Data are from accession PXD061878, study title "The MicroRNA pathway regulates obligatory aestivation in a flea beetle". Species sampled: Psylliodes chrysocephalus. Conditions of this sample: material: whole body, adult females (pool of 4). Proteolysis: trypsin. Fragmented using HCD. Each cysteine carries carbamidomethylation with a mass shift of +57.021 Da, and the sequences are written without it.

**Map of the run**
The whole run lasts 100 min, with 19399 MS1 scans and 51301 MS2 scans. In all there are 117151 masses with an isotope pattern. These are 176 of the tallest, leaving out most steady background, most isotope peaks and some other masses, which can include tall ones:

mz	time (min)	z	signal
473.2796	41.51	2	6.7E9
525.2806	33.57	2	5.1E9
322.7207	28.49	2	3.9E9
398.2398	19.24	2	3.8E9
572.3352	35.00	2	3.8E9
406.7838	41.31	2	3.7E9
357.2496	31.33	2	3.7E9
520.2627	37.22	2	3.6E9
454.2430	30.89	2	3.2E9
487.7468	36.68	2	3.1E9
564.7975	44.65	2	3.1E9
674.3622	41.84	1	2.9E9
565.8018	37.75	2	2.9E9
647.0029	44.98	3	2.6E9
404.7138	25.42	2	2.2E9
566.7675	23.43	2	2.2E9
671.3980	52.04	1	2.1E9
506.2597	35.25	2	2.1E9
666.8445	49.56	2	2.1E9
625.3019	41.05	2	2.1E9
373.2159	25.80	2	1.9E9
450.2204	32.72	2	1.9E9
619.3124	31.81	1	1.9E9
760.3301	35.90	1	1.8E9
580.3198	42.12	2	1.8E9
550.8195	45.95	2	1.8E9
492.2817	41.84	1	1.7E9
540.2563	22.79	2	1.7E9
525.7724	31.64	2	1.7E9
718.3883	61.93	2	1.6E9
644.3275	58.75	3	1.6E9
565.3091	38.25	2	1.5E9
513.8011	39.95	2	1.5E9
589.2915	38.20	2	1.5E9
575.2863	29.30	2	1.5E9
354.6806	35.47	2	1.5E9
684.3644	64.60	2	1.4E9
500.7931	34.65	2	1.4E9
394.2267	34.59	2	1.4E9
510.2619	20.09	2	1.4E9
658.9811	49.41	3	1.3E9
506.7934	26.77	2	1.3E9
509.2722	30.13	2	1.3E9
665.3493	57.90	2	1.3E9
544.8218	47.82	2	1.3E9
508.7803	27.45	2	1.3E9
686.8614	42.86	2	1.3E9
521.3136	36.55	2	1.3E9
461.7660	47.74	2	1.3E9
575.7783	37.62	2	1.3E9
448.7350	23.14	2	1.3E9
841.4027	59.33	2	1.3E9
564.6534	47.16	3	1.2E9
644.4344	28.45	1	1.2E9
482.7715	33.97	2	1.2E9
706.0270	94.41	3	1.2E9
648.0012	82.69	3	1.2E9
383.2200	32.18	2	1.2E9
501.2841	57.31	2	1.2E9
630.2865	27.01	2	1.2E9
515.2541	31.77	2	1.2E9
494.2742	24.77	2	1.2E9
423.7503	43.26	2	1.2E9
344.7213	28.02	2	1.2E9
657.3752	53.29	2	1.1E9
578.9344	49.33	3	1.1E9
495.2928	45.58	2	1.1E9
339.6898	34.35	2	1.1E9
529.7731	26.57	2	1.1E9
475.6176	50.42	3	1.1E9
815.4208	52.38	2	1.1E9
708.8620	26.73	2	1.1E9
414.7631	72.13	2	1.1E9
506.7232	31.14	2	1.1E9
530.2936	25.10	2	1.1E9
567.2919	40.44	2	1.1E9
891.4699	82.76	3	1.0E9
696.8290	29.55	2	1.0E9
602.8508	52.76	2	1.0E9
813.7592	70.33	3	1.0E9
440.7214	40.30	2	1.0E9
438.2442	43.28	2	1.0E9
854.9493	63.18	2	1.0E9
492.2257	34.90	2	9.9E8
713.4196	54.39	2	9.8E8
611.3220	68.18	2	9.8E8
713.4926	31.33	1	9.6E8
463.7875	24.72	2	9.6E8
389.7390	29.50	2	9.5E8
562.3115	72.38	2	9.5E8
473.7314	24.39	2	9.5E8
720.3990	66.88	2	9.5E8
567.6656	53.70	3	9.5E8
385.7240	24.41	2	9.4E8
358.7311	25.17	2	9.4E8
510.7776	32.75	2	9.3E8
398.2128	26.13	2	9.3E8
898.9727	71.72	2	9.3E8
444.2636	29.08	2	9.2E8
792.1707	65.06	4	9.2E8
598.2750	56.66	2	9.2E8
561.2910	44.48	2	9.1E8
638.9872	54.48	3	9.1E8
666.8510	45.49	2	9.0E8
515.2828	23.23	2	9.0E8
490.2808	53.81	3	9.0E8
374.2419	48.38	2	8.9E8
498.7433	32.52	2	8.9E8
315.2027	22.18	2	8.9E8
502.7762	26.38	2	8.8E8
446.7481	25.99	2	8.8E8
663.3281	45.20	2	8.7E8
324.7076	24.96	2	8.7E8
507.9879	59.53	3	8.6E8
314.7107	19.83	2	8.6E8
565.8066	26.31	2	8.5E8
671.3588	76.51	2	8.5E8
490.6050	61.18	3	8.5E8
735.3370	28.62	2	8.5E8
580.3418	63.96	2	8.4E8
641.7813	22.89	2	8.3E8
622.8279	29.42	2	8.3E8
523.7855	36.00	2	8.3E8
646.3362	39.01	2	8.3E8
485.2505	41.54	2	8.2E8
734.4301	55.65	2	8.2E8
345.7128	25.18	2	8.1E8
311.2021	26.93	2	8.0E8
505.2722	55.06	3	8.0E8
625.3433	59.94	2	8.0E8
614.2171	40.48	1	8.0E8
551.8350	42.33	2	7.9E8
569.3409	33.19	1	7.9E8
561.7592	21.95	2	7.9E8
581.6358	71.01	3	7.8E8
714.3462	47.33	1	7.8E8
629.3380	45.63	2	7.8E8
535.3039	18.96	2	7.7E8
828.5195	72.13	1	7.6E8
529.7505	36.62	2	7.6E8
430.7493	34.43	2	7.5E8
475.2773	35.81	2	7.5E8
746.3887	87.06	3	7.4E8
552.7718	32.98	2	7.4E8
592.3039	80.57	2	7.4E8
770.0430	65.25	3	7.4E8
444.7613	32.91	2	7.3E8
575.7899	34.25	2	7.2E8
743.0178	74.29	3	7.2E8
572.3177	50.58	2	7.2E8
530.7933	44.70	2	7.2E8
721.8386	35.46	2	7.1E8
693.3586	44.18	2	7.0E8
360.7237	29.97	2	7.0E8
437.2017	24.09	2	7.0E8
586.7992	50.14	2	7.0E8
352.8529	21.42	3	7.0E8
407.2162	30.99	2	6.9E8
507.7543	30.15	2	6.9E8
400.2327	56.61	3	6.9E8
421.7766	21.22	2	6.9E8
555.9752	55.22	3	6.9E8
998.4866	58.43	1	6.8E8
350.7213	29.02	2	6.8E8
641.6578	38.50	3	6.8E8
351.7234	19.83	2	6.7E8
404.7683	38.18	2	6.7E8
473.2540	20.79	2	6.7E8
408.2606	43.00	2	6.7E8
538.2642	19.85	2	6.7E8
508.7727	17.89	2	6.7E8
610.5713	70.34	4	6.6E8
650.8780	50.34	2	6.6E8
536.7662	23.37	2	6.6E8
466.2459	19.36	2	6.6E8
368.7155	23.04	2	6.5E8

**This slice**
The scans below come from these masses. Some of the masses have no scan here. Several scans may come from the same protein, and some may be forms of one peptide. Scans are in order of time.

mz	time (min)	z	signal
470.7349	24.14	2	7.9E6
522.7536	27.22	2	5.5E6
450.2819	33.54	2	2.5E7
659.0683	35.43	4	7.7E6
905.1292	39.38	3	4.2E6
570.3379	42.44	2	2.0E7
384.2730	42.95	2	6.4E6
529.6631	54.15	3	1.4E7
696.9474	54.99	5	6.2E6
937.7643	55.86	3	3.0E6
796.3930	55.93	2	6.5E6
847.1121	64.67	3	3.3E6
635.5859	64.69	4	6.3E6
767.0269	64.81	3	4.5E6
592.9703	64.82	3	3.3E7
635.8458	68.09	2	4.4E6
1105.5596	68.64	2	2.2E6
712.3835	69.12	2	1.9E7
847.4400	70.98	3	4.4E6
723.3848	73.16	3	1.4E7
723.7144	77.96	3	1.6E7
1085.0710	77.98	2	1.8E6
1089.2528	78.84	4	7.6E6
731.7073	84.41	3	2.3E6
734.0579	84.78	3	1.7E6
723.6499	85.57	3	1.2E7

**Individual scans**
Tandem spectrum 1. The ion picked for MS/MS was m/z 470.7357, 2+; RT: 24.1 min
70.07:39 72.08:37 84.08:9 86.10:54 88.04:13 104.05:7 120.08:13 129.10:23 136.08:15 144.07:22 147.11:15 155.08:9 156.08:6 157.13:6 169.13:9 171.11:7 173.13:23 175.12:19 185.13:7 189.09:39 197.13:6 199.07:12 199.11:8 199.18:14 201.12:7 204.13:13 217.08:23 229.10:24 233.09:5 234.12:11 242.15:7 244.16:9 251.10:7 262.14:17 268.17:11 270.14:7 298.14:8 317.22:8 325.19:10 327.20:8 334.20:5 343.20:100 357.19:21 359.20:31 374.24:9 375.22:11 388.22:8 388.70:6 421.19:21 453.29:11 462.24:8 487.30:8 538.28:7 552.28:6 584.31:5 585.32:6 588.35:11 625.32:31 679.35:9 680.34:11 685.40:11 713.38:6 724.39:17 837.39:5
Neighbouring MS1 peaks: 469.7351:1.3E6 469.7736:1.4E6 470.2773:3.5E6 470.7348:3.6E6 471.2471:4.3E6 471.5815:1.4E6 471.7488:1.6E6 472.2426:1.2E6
Matched peaks: y1+ +K 147.11; y2+ +D 262.14; y3+ +L 375.22; y4+ +Y 538.28; y5+ +S 625.32; y6+ +V 724.39; b2+ +DT 217.08; y1-H2O+ 129.10; b2-H2O+ 199.07; b3-H2O+ 298.14; a1+ 88.04; a2+ 189.09; immonium V 72.08; immonium K-NH3 84.08; immonium L/I 86.10; immonium Y 136.08
Best hit: DTVSYLDK, high

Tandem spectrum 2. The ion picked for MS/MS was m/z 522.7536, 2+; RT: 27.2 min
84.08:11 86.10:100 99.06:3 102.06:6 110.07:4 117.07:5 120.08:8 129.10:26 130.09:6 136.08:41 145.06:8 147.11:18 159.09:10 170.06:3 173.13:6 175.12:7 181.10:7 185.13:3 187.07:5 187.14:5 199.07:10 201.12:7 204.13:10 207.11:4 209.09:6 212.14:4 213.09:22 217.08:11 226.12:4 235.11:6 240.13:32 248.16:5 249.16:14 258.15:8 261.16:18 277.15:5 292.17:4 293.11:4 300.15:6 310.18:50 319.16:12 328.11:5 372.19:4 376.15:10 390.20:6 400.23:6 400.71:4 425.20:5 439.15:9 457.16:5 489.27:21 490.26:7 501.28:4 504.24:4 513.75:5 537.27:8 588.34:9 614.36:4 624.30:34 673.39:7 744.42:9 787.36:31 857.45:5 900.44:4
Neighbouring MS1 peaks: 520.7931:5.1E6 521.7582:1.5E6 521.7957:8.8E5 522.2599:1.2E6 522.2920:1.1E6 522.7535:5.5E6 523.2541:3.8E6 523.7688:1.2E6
Matched peaks: y1+ +K 147.11; y2+ +N 261.16; y3+ +E 390.20; y4+ +F 537.27; y5+ +S 624.30; y6+ +Y 787.36; y7+ +L 900.44; b2+ +GS 145.06; b3+ +L 258.15; y1-H2O+ 129.10; y1-NH3+ 130.09; y3-H2O+ 372.19; b3-H2O+ 240.13; a2+ 117.07; precursor-H2O++ 513.75; internal-SL-CO 173.13; internal-SL 201.12; internal-SF-CO 207.11; internal-SF 235.11; internal-LY-CO 249.16; internal-LY 277.15; immonium K-NH3 84.08; immonium L/I 86.10; immonium E 102.06; immonium F 120.08; immonium Y 136.08
Best hit: GSLYSFENK, high

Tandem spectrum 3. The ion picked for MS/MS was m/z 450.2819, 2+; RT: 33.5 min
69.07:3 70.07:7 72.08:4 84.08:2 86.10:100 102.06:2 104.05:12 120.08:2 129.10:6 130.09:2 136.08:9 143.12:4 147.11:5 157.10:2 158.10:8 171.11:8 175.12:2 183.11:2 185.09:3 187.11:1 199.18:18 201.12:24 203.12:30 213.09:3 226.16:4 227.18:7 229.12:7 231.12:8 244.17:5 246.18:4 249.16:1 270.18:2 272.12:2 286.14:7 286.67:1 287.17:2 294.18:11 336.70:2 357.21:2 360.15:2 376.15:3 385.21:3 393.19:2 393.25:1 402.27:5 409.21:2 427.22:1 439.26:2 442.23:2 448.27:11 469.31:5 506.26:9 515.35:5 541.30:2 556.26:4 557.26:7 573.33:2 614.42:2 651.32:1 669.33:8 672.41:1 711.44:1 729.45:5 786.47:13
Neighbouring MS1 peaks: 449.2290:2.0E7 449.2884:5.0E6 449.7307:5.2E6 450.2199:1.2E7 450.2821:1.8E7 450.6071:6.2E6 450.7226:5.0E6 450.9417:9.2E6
Matched peaks: y1+ +K 147.11; y2+ +V 246.18; y4+ +GV 402.27; y5+ +I 515.35; y6+ +V 614.42; y7+ +D 729.45; y8+ +G 786.47; b2+ +IG 171.11; b3+ +D 286.14; b4+ +V 385.21; y1-H2O+ 129.10; y1-NH3+ 130.09; y7-H2O+ 711.44; a2+ 143.12; a4+ 357.21; internal-VIG 270.18; internal-GDV 272.12; immonium V 72.08; immonium K-NH3 84.08; immonium L/I 86.10
Best hit: IGDVIGVVK, high

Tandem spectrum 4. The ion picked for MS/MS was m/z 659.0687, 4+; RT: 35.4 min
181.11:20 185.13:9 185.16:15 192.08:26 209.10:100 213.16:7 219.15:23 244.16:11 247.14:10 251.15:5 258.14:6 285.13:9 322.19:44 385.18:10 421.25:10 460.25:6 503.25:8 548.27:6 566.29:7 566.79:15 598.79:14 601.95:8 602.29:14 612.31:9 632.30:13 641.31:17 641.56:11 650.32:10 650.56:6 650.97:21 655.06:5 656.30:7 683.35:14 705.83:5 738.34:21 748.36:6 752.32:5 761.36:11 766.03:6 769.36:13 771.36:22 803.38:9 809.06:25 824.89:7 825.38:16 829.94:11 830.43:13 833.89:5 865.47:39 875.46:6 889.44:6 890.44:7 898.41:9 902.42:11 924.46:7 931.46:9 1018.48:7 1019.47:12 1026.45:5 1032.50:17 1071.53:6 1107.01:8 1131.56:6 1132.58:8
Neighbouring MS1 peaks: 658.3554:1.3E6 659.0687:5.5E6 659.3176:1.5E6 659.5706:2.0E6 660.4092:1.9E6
Matched peaks: y4+ 503.25; y5+ +E 632.30; y6+ +H 769.36; y6++ 385.18; y7+ +E 898.41; y8+ +Q 1026.45; y10++ +GL 598.79; y11++ +D 656.30; y12++ +V 705.83; y14++ +QQ 833.89; y15++ +H 902.42; y15+++ 601.95; y16+++ +F 650.97; y18++ +FD 1107.01; y18+++ 738.34; y19+++ +V 771.36; y20+++ +L 809.06; y21++++ +H 641.31; b2+ +AH 209.10; b3+ +L 322.19; b4+ +V 421.25; b6+ +FD 683.35; b7+ +F 830.43; b9++ +HQ 548.27; b10++ +Q 612.31; y2-NH3+ 258.14; y6-NH3+ 752.32; y13-NH3++ 761.36; y14-H2O++ 824.89; y14-NH3++ 825.38; a2+ 181.11; internal-LV-CO 185.16; internal-LV 213.16; internal-VF-CO 219.15; internal-VF 247.14; internal-HL 251.15; internal-FH 285.13; y15+++ M+1 602.29; y21++++ M+1 641.56
Best hit: AHLVFDFHQQVDGLQEHENNQK, high

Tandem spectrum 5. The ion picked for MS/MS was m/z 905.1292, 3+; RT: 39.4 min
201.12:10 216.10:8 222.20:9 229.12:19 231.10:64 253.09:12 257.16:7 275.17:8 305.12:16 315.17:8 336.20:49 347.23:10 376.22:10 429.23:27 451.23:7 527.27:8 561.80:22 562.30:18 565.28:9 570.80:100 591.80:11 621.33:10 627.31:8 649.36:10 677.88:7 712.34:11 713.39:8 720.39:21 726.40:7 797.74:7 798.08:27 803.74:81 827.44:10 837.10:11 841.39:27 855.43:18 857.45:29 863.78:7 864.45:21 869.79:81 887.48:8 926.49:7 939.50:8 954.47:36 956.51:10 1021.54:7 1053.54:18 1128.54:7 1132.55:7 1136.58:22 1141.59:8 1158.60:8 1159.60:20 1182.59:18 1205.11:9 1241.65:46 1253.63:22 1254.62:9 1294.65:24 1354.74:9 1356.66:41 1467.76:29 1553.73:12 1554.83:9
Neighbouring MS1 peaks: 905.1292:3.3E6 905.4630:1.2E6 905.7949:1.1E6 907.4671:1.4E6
Matched peaks: -
Best hit: unassigned

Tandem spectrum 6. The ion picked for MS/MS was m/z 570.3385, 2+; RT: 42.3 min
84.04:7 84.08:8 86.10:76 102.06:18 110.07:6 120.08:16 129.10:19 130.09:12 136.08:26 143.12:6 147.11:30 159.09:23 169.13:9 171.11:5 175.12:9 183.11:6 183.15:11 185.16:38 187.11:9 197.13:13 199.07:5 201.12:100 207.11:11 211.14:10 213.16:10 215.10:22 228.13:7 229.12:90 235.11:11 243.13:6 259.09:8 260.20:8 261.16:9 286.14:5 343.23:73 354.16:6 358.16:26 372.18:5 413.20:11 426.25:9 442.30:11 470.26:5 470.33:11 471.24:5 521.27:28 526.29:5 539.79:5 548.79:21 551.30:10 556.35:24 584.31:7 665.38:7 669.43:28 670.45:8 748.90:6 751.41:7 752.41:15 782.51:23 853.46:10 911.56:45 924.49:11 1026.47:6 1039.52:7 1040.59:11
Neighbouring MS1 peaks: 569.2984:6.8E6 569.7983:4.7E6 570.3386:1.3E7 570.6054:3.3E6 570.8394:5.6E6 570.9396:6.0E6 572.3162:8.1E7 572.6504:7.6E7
Matched peaks: y1+ +K 147.11; y3+ +PV 343.23; y4+ +V 442.30; y5+ +N 556.35; y6+ +L 669.43; y7+ +L 782.51; y8+ +E 911.56; y9+ +E 1040.59; b2+ +VE 229.12; b3+ +E 358.16; b4+ +L 471.24; y1-H2O+ 129.10; y1-NH3+ 130.09; a2+ 201.12; internal-VP-CO 169.13; internal-VP 197.13; internal-LN 228.13; internal-EL 243.13; internal-EE 259.09; internal-EEL-H2O 354.16; internal-EEL 372.18; internal-ELLN 470.26; immonium E-H2O 84.04; immonium K-NH3 84.08; immonium L/I 86.10; immonium E 102.06
Best hit: VEELLNVPVK, high

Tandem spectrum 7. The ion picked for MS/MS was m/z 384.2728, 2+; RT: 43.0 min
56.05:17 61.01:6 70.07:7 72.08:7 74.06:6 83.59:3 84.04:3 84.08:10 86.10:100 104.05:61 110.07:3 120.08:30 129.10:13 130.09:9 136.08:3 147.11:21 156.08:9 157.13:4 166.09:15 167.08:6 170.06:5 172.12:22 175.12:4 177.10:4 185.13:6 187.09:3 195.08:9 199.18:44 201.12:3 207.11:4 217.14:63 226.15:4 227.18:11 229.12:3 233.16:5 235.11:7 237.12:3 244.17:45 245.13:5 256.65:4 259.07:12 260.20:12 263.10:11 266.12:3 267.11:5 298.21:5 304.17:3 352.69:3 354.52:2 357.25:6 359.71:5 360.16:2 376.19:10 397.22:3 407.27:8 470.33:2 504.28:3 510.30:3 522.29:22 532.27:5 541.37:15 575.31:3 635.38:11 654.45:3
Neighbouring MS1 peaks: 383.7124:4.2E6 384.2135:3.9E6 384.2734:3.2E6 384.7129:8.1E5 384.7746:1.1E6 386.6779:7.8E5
Matched peaks: y1+ +K 147.11; y2+ +P 244.17; y3+ +L 357.25; y4+ +L 470.33; y5+ +A 541.37; y6+ +L 654.45; b2+ +LL 227.18; b3+ +A 298.21; y1-H2O+ 129.10; y1-NH3+ 130.09; y2-H2O+ 226.15; a2+ 199.18; immonium P 70.07; immonium K-NH3 84.08; immonium L/I 86.10
Best hit: LLALLPK, low; else LIALLPK, low
Leucine and isoleucine cannot be told apart here.

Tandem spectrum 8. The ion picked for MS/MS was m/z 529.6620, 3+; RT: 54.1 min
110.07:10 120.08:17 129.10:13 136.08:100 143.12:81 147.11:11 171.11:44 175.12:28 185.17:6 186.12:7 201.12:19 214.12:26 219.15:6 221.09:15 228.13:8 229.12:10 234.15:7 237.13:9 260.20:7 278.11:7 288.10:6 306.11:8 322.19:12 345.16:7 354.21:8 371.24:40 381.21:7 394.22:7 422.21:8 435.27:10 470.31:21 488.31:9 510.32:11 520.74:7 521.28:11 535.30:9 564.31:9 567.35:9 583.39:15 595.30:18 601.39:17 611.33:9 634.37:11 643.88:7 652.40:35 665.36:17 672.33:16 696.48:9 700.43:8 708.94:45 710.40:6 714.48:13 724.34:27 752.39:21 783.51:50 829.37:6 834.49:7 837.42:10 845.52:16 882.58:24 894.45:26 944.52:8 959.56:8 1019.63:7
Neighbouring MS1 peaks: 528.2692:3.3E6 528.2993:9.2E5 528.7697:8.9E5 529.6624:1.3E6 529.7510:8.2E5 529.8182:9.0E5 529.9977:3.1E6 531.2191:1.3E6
Matched peaks: y1+ +R 175.12; y3+ +PV 371.24; y3++ 186.12; y4+ +V 470.31; y5+ +I 583.39; y6+ +L 696.48; y7+ +S 783.51; y8+ +V 882.58; y9+ +H 1019.63; y9++ 510.32; y10++ +N 567.35; y12++ +GL 652.40; y13++ +I 708.94; b2+ +AV 171.11; y3-NH3+ 354.21; y12-NH3++ 643.88; y13-NH3++ 700.43; a2+ 143.12; internal-SL 201.12; internal-LN 228.13; internal-HV 237.13; internal-GLNH 422.21; immonium H 110.07
Best hit: AVIGLNHVSLIVPVR, high
Apparently also in the isolation window: VNMLIVELK (2+), giving y1+ 147.11; b2+ 214.12; y2+ 260.20; b3+ 345.16; y4+ 488.31; y5+ 601.39; y6+ 714.48; y7+ 845.52; y8+ 959.56

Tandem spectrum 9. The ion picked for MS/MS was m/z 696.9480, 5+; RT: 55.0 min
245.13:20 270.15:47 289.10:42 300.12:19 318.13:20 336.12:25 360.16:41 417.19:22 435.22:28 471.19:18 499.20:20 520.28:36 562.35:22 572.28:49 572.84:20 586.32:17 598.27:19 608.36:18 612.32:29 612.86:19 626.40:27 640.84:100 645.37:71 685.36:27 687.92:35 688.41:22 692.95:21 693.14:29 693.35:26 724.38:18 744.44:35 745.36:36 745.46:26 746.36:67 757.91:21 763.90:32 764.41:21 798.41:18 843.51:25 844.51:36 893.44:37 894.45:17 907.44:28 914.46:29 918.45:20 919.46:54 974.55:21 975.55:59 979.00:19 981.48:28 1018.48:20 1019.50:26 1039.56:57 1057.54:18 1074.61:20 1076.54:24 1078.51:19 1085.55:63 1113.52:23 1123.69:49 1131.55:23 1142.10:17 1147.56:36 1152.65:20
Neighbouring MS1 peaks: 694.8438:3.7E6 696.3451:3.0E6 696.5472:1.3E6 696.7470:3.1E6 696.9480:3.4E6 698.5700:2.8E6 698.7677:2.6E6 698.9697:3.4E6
Matched peaks: y4+ 435.22; y5+ +H 572.28; y6+ +I 685.36; y10+ 1039.56; y10++ 520.28; y11+ +L 1152.65; y16++ 914.46; y17++ +E 979.00; y20++ +GGV 1085.55; y21++ +I 1142.10; b2+ +CQ 289.10; b10++ 499.20; b12++ +VV 598.27; y20-H2O++ 1076.54; precursor-NH3^5 692.95
Best hit: CQGGNNAGHTVVIGGVEYDFHLLPSGIIHSNSK via the M+3 peak, fairly high

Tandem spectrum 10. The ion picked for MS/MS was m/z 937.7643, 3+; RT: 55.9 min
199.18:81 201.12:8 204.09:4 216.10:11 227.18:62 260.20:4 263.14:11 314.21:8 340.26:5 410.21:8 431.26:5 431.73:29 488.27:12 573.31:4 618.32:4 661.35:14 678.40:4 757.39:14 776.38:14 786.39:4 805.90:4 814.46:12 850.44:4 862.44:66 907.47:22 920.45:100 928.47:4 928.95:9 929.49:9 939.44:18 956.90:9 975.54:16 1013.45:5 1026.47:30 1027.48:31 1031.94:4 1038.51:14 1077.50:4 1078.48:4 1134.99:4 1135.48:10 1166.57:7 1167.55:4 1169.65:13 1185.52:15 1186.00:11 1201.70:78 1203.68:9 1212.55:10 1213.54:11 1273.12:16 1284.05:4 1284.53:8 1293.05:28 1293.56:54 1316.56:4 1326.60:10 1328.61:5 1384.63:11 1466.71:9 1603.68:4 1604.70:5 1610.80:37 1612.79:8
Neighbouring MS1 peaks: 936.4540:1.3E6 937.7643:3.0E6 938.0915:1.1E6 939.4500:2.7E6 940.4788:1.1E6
Matched peaks: -
Best hit: no confident match

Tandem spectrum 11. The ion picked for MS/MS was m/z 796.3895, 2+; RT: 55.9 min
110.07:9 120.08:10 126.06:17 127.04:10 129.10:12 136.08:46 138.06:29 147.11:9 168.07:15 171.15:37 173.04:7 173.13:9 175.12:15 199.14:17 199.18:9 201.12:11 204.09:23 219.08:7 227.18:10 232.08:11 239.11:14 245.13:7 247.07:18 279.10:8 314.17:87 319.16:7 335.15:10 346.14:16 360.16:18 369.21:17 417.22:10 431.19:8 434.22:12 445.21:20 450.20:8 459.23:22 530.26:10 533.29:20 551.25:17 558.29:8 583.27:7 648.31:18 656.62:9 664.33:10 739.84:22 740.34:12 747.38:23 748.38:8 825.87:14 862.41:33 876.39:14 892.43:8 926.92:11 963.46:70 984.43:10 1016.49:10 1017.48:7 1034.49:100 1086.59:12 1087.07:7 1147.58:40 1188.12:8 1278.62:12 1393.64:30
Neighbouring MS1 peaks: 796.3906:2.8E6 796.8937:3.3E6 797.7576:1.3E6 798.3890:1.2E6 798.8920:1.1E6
Matched peaks: y1+ +R 175.12; y2+ +C 335.15; y3+ +V 434.22; y4+ +V 533.29; y5+ +D 648.31; y6+ +V 747.38; y7+ +D 862.41; y8+ +T 963.46; y9+ +A 1034.49; y10+ +L 1147.58; y11+ +M 1278.62; y12+ +D 1393.64; b2+ +VV 199.14; b3+ +D 314.17; b4+ +M 445.21; b5+ +L 558.29; y9-H2O+ 1016.49; y9-NH3+ 1017.48; a2+ 171.15; internal-DM-CO 219.08; internal-ML 245.13; internal-DM 247.07; internal-VDM 346.14; internal-DML 360.16; internal-DMLA 431.19; internal-VDML 459.23
Best hit: VVDMLATDVDVVCR, fairly high

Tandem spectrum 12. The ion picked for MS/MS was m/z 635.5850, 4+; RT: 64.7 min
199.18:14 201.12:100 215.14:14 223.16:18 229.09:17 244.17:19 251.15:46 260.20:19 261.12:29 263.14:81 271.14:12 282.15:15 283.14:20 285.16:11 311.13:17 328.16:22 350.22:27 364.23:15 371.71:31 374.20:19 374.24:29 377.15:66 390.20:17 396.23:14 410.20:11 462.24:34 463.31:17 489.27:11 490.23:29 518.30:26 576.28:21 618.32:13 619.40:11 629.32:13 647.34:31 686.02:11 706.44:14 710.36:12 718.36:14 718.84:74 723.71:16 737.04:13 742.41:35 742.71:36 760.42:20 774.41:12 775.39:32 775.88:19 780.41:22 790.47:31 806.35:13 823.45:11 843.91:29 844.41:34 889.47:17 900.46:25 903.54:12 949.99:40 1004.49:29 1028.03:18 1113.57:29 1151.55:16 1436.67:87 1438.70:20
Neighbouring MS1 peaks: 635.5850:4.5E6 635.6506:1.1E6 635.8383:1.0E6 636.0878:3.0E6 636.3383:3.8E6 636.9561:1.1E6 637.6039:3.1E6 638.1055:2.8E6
Matched peaks: y3+ +NEK 390.20; y4+ +K 518.30; y5+ +E 647.34; y6+ +I 760.42; y7+ +E 889.47; y8+ +D 1004.49; y9+ +F 1151.55; y9++ 576.28; y12+ +PGM 1436.67; y12++ 718.84; y13++ +L 775.39; y14++ +H 843.91; y15++ +I 900.46; y16++ +V 949.99; y18++ +GV 1028.03; y19+++ +N 723.71; y20++ +G 1113.57; y20+++ 742.71; y21+++ +I 780.41; b2+ +SI 201.12; y5-H2O+ 629.32; y6-H2O+ 742.41; y6-H2O++ 371.71; internal-IH-CO 223.16; internal-GNG 229.09; internal-IH 251.15; internal-NGV 271.14; internal-IGN 285.16; internal-GNGV 328.16; internal-VIH 350.22; internal-IHL 364.23; internal-VIHL 463.31; y14++ M+1 844.41
Best hit: SIIGNGVVIHLPGMFDEIEKNEK, high

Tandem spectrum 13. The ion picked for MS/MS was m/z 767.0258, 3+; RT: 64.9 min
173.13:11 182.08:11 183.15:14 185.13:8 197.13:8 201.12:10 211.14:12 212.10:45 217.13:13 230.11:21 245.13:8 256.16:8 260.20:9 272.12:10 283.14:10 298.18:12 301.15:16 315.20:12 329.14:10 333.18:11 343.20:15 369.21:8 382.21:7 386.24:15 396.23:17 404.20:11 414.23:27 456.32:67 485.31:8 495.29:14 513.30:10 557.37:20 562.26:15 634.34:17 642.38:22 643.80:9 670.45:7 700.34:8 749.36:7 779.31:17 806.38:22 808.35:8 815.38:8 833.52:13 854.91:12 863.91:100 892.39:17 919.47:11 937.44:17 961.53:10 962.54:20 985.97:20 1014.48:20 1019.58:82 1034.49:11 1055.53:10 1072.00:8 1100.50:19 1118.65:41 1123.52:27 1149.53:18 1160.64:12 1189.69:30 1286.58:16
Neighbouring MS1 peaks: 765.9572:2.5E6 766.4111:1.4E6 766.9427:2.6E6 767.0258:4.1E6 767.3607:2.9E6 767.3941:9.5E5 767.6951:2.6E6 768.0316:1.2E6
Matched peaks: y5+ 634.34; y6+ +D 749.36; y7+ +G 806.38; y8+ +I 919.47; y9+ +D 1034.49; y10+ +D 1149.53; y11+ +H 1286.58; y11++ 643.80; y12++ +L 700.34; y14++ +TE 815.38; y15++ +P 863.91; y16++ +F 937.44; y17++ +P 985.97; y18++ +G 1014.48; y19++ +D 1072.00; y20++ +G 1100.50; b3+ +VGD 272.12; b4+ +G 329.14; y2-NH3+ 245.13; y15-H2O++ 854.91; a4+ 301.15
Best hit: VGDGPFPTELHDDIGDLMQSR, high

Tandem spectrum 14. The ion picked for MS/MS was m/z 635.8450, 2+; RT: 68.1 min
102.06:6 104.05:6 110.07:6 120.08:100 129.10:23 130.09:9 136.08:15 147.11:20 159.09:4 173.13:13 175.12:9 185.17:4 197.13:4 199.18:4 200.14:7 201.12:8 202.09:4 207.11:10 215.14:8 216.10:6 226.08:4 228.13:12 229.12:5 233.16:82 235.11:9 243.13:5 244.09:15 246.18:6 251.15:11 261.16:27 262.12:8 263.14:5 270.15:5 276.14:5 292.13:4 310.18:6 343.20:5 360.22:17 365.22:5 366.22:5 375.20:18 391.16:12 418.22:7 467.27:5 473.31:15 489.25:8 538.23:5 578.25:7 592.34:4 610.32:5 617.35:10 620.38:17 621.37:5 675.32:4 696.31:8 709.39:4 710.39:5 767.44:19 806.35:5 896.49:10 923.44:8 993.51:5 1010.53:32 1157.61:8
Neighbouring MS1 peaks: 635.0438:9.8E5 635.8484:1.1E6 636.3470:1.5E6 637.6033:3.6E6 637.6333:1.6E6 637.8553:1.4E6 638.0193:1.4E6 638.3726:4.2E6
Matched peaks: y1+ +K 147.11; y2+ +V 246.18; y3+ +N 360.22; y4+ +L 473.31; y5+ +F 620.38; y6+ +F 767.44; y7+ +E 896.49; y8+ +N 1010.53; y9+ +F 1157.61; b2+ +LF 261.16; b3+ +N 375.20; y1-H2O+ 129.10; y1-NH3+ 130.09; y3-NH3+ 343.20; y8-NH3+ 993.51; a2+ 233.16; internal-LN-CO 200.14; internal-NE-CO 216.10; internal-NE-H2O 226.08; internal-LN 228.13; internal-NE 244.09; internal-FN 262.12; internal-FNE 391.16; internal-FNEF 538.23; immonium E 102.06; immonium F 120.08
Best hit: LFNEFFLNVK, high

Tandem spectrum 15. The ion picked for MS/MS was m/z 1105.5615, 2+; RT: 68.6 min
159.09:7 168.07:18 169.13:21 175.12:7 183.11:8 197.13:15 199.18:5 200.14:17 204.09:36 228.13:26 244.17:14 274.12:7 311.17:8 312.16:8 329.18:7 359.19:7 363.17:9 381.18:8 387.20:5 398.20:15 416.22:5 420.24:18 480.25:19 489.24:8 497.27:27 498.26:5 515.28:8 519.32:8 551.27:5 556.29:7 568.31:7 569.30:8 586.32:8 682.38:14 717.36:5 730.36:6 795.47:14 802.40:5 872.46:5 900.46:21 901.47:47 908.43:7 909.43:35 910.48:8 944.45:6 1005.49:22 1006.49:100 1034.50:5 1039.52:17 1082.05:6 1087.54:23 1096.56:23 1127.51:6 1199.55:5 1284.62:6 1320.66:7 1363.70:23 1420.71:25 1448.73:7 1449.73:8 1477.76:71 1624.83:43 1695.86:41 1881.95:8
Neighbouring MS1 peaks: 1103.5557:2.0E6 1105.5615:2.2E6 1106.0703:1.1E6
Matched peaks: y4+ 420.24; y5+ +V 519.32; y6+ +Y 682.38; y7+ +L 795.47; y8+ +D 910.48; y9+ +E 1039.52; y12+ +PNL 1363.70; y13+ +G 1420.71; y14+ +G 1477.76; y15+ +F 1624.83; y16+ +A 1695.86; y18+ +SV 1881.95; b2+ +QV 228.13; b3+ +T 329.18; b4+ +S 416.22; b5+ +V 515.28; b6+ +A 586.32; b3-H2O+ 311.17; b3-NH3+ 312.16; b4-H2O+ 398.20; b5-H2O+ 497.27; b5-NH3+ 498.26; b6-H2O+ 568.31; b6-NH3+ 569.30; a2+ 200.14; precursor-H2O++ 1096.56; internal-TSVA 359.19
Best hit: QVTSVAFGGPNLEDLYVTTAK, fairly high

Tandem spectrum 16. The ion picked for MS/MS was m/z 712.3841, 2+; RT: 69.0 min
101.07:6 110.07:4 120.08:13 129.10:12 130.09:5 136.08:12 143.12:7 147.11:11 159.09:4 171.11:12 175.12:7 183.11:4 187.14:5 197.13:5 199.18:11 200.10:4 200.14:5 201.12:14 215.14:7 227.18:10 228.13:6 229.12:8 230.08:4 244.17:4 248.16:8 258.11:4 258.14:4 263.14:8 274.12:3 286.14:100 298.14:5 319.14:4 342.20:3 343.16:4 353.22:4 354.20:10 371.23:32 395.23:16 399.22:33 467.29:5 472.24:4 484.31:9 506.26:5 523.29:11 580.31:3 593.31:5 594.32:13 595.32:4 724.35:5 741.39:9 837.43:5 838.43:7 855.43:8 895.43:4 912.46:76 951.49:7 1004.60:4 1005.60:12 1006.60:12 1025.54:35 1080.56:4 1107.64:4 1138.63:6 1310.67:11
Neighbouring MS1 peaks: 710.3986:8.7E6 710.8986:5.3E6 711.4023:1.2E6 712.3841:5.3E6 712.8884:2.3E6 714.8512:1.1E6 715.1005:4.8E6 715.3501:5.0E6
Matched peaks: y1+ +K 147.11; y2+ +T 248.16; y3+ +F 395.23; y4+ +Q 523.29; y5+ +A 594.32; y6+ +F 741.39; y7+ +N 855.43; y8+ +G 912.46; y9+ +L 1025.54; y10+ +L 1138.63; y12+ +GD 1310.67; b2+ +IG 171.11; b3+ +D 286.14; b4+ +L 399.22; y1-H2O+ 129.10; y1-NH3+ 130.09; y4-NH3+ 506.26; y7-H2O+ 837.43; y8-NH3+ 895.43; a2+ 143.12; a3+ 258.14; a4+ 371.23; internal-LL-CO 199.18; internal-AQ 200.10; internal-DL-CO 201.12; internal-LL 227.18; internal-DL 229.12; internal-GNF 319.14; internal-DLL 342.20; immonium Q 101.07; immonium F 120.08
Best hit: IGDLLGNFAQFTK, high

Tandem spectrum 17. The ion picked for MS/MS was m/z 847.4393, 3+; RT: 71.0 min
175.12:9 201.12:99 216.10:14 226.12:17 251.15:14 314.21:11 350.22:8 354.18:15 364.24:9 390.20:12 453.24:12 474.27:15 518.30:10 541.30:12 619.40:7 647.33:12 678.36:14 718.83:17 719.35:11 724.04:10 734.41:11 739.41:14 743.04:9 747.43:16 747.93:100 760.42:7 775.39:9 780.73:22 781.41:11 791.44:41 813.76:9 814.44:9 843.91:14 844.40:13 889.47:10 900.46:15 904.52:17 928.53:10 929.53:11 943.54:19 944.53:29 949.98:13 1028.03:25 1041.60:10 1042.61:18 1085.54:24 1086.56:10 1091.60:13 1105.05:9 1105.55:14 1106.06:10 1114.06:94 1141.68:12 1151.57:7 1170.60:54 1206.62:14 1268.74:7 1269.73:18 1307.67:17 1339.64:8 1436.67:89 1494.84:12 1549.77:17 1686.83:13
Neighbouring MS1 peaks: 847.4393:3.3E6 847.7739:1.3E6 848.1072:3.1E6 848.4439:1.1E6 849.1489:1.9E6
Compared with scan 12, this peptide measures about 0.99 Da heavier. Shared peaks include that scan's y9+, y12+, y12++, y13++, y14++, y15++, y16++ and y18++. Shifted by that mass, divided by the ion's charge: scan 12's y20++ to 1114.06, y20+++ to 743.04.
Matched peaks: y3+ +NEK 390.20; y4+ +K 518.30; y5+ +E 647.33; y6+ +I 760.42; y7+ +E 889.47; y9+ +FD 1151.57; y11+ +GM 1339.64; y12+ +P 1436.67; y12++ 718.83; y13+ +L 1549.77; y13++ 775.39; y14+ +H 1686.83; y14++ 843.91; y15++ +I 900.46; y16++ +V 949.98; y18++ +GV 1028.03; y19++ +N(deam) 1085.54; y20++ +G 1114.06; y20+++ 743.04; y21++ +I 1170.60; b2+ +SI 201.12; b3+ +I 314.21; y20-H2O++ 1105.05; y20-NH3++ 1105.55; internal-IH 251.15; internal-VIH 350.22; internal-IHL 364.24
Best hit: SIIGN(deam)GVVIHLPGMFDEIEKNEK, high

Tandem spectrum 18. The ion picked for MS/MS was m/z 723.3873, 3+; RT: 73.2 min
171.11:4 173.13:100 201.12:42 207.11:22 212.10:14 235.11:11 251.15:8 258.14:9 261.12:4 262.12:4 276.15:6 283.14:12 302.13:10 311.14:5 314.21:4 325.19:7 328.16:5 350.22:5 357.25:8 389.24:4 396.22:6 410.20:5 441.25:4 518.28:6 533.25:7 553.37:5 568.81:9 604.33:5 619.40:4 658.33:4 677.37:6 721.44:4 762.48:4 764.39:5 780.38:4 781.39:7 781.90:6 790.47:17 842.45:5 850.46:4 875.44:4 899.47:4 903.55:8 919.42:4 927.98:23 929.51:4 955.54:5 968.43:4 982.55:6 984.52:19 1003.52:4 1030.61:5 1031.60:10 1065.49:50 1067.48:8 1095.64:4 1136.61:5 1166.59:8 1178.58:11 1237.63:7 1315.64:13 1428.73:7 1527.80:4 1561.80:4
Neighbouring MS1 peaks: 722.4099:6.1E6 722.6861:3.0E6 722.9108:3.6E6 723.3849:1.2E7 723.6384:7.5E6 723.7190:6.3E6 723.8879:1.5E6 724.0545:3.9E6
Relative to scan 12, this peptide measures about 371.17 Da lighter. Shared peaks include scan 12's b2+. Shifted by that mass, divided by the ion's charge: that scan's y9+ to 780.38 (y6+ here), y12+ to 1065.49 (y9+ here), y12++ to 533.25 (y9++ here), y14++ to 658.33 (y11++ here), y16++ to 764.39 (y13++ here).
Matched peaks: y2+ +EK 276.15; y3+ +I 389.24; y4+ +E 518.28; y6+ +FD 780.38; y8+ +GM 968.43; y9+ +P 1065.49; y9++ 533.25; y10+ +L 1178.58; y11+ +H 1315.64; y11++ 658.33; y12+ +I 1428.73; y13+ +V 1527.80; y13++ 764.39; y15++ +GV 842.45; y16++ +N 899.47; y17++ +G 927.98; y18++ +I 984.52; b2+ +SI 201.12; b3+ +I 314.21; y2-H2O+ 258.14; a2+ 173.13; internal-IG 171.11; internal-IH 251.15; internal-GNGV 328.16; internal-VIH 350.22
Best hit: SIIGNGVVIHLPGMFDEIEK, high

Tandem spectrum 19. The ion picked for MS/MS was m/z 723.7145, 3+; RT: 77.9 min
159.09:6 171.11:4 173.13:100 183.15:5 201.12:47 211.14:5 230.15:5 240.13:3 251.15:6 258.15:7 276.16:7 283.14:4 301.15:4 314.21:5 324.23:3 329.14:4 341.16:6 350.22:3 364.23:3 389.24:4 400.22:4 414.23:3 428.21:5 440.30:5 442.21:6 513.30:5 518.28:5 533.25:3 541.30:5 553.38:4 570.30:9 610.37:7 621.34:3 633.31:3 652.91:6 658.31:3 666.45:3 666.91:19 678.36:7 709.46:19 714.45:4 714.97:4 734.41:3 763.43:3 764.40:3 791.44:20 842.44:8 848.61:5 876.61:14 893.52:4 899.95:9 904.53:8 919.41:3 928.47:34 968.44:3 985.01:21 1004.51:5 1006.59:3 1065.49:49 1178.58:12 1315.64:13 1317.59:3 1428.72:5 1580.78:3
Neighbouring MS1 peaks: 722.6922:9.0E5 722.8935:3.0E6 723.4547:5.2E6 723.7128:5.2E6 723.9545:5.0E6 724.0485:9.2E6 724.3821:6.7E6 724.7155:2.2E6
Against scan 18, the neutral mass is about 0.98 Da heavier. Recurring here: scan 18's y8+, y9+, y9++, y10+, y11+, y12+, y13++ and y15++. Moved by the same mass, divided by the ion's charge: that scan's y16++ to 899.95, y17++ to 928.47, y18++ to 985.01.
Matched peaks: y2+ +EK 276.16; y3+ +I 389.24; y4+ +E 518.28; y5+ +D 633.31; y8+ +GMF 968.44; y9+ +P 1065.49; y9++ 533.25; y10+ +L 1178.58; y11+ +H 1315.64; y12+ +I 1428.72; y13++ +V 764.40; y15++ +GV 842.44; y16++ +N(deam) 899.95; y17++ +G 928.47; y18++ +I 985.01; b2+ +SI 201.12; b3+ +I 314.21; y2-H2O+ 258.15; a2+ 173.13; internal-IG 171.11; internal-LP-CO 183.15; internal-LP 211.14; internal-IH 251.15; internal-GN(deam)GV 329.14; internal-VIH 350.22; internal-IHL 364.23
Best hit: SIIGN(deam)GVVIHLPGMFDEIEK, high

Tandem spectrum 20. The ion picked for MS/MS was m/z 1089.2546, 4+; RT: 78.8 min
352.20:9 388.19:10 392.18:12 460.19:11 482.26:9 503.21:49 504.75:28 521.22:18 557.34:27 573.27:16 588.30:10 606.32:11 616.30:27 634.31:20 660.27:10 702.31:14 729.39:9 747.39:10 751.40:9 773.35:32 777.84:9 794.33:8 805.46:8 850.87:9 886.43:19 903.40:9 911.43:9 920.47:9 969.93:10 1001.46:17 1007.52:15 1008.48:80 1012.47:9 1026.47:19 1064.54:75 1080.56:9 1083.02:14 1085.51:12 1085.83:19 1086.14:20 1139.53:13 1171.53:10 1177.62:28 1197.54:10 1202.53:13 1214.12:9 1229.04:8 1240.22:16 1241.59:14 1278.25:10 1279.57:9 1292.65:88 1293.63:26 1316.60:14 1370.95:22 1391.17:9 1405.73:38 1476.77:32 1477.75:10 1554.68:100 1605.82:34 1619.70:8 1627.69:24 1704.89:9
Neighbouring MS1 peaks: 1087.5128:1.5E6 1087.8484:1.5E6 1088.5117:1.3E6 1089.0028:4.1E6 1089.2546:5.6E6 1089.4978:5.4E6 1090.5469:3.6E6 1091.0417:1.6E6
Matched peaks: y7+ 751.40; y8+ +C 911.43; y9+ +P 1008.48; y9++ 504.75; y10+ +M 1139.53; y14+ 1554.68; y14++ 777.84; y20++ 1171.53; y21++ +D 1229.04; y31+++ 1202.53; b4+ 521.22; b5+ +L 634.31; b6+ +I 747.39; b3-H2O+ 388.19; b4-H2O+ 503.21; b5-H2O+ 616.30; b6-H2O+ 729.39; b10-H2O+ 1177.62; a5+ 606.32; internal-ITH 352.20; internal-LYD 392.18
Best hit: ELYDLIITHPPETNMQDFFENHIPASCMPCTFGGELK via the M+2 peak, fairly high

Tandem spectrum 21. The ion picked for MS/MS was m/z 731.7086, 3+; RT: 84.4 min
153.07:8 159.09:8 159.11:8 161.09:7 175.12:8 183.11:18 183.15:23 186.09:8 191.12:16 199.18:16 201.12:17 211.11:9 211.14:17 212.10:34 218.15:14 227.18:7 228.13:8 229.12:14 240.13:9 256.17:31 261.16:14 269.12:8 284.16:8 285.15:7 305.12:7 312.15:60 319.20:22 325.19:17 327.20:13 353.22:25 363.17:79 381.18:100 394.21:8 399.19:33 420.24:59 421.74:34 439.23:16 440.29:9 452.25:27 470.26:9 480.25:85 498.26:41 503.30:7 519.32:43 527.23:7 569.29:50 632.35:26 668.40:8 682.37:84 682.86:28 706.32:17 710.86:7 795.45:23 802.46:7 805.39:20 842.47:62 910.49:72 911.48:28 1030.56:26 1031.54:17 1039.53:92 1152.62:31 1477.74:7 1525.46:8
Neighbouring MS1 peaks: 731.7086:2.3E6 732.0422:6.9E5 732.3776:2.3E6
Relative to scan 15, the neutral mass is about 17.00 Da lighter. The peaks in common include scan 15's y4+, y5+, y6+, y7+, y8+, y9+ and y14+.
Matched peaks: y2+ +AK 218.15; y3+ +T 319.20; y4+ +T 420.24; y5+ +V 519.32; y6+ +Y 682.37; y7+ +L 795.45; y8+ +D 910.49; y9+ +E 1039.53; y10+ +L 1152.62; y13++ +GPN 710.86; y14+ +G 1477.74; b2+ +(pyro)-QV 211.11; b3+ +T 312.15; b4+ +S 399.19; b5+ +V 498.26; b6+ +A 569.29; y2-NH3+ 201.12; b4-H2O+ 381.18; b5-H2O+ 480.25; a2+ 183.11; a3+ 284.16; a5+ 470.26; internal-PN 212.10; internal-NL 228.13; internal-DL 229.12; internal-GPN 269.12; internal-PNL 325.19
Best hit: (pyro)-QVTSVAFGGPNLEDLYVTTAK, high

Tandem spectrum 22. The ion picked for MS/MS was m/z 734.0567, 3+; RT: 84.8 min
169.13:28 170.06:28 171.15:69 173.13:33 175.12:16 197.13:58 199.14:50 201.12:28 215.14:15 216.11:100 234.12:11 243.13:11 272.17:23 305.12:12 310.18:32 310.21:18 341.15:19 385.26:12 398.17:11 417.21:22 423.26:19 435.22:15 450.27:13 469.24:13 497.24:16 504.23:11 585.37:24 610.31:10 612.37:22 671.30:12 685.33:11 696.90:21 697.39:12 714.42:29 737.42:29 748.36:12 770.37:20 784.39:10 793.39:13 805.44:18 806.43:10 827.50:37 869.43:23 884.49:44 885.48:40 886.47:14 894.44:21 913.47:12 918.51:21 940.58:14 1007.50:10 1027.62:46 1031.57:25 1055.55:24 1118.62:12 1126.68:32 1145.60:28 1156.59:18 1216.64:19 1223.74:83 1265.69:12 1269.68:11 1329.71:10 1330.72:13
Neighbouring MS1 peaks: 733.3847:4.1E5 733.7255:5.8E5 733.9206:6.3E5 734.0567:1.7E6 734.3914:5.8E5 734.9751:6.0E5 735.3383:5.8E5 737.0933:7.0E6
Matched peaks: y2+ +YK 310.18; y3+ +L 423.26; y6+ +NSL 737.42; y7+ +F 884.49; y8+ +F 1031.57; y9+ +N 1145.60; y10+ +A 1216.64; y11+ +L 1329.71; y17++ 913.47; b2+ +VV 199.14; b9+ 770.37; b10+ +V 869.43; a2+ 171.15; internal-PGGEG 398.17; internal-PGGEGV 497.24; y11+ M+1 1330.72
Best hit: VVSSPGGEGVLANFFNSLLYK via the M+2 peak, high

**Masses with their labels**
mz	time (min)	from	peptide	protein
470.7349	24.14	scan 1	DTVSYLDK	Adenylosuccinate synthetase (A0A9P0CX26)
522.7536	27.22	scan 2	GSLYSFENK	Regucalcin (A0A9P0G9P1)
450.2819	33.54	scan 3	IGDVIGVVK	Adenylosuccinate synthetase (A0A9P0CX26)
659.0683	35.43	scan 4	AHLVFDFHQQVDGLQEHENNQK	Adenylosuccinate synthetase (A0A9P0CX26)
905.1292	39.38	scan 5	unknown	-
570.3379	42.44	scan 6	VEELLNVPVK	Adenylosuccinate synthetase (A0A9P0CX26)
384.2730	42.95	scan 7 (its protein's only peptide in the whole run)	LLALLPK (I or L uncertain)	Leucine-rich repeat-containing protein 23 (A0A9P0G594) (rests on one peptide)
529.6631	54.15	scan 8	AVIGLNHVSLIVPVR	Regucalcin (A0A9P0G9P1)
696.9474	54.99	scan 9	CQGGNNAGHTVVIGGVEYDFHLLPSGIIHSNSK via the M+3 peak	Adenylosuccinate synthetase (A0A9P0CX26)
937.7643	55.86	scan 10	unknown	-
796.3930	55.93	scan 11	VVDMLATDVDVVCR	Adenylosuccinate synthetase (A0A9P0CX26)
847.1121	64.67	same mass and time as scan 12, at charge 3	SIIGNGVVIHLPGMFDEIEKNEK	Adenylosuccinate synthetase (A0A9P0CX26)
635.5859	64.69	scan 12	SIIGNGVVIHLPGMFDEIEKNEK	Adenylosuccinate synthetase (A0A9P0CX26)
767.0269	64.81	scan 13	VGDGPFPTELHDDIGDLMQSR	Adenylosuccinate synthetase (A0A9P0CX26)
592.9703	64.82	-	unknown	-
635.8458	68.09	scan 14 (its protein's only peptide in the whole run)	LFNEFFLNVK	Cysteine--tRNA ligase, cytoplasmic (A0A9P0D4Q2) (rests on one peptide)
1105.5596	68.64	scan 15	QVTSVAFGGPNLEDLYVTTAK	Regucalcin (A0A9P0G9P1)
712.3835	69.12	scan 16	IGDLLGNFAQFTK	Adenylosuccinate synthetase (A0A9P0CX26)
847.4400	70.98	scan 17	SIIGN(deam)GVVIHLPGMFDEIEKNEK	Adenylosuccinate synthetase (A0A9P0CX26)
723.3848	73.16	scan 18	SIIGNGVVIHLPGMFDEIEK	Adenylosuccinate synthetase (A0A9P0CX26)
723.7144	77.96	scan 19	SIIGN(deam)GVVIHLPGMFDEIEK	Adenylosuccinate synthetase (A0A9P0CX26)
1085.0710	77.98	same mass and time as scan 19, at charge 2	SIIGN(deam)GVVIHLPGMFDEIEK	Adenylosuccinate synthetase (A0A9P0CX26)
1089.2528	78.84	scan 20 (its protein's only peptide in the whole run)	ELYDLIITHPPETNMQDFFENHIPASCMPCTFGGELK via the M+2 peak	CRAL-TRIO domain-containing protein (A0A9P0D7E9) (rests on one peptide)
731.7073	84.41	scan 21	(pyro)-QVTSVAFGGPNLEDLYVTTAK	Regucalcin (A0A9P0G9P1)
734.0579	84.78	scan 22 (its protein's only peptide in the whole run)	VVSSPGGEGVLANFFNSLLYK via the M+2 peak	Dynein light intermediate chain (A0A9P0CMZ5) (rests on one peptide)
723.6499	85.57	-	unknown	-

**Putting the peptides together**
- Scans 1, 3, 4, 6, 9, 11, 12, 13, 16, 17, 18 and 19: 10 peptides of Adenylosuccinate synthetase (PSYICH_LOCUS11060, A0A9P0CX26). These scans cover residues 41-110, 126-147, 173-185, 225-232, 281-289, 295-315 and 423-432 of its 448 residues.
- Scans 2, 8, 15 and 21: 3 peptides of Regucalcin (PSYICH_LOCUS5830, A0A9P0G9P1). These scans cover residues 77-91, 167-175 and 281-301 of its 336 residues.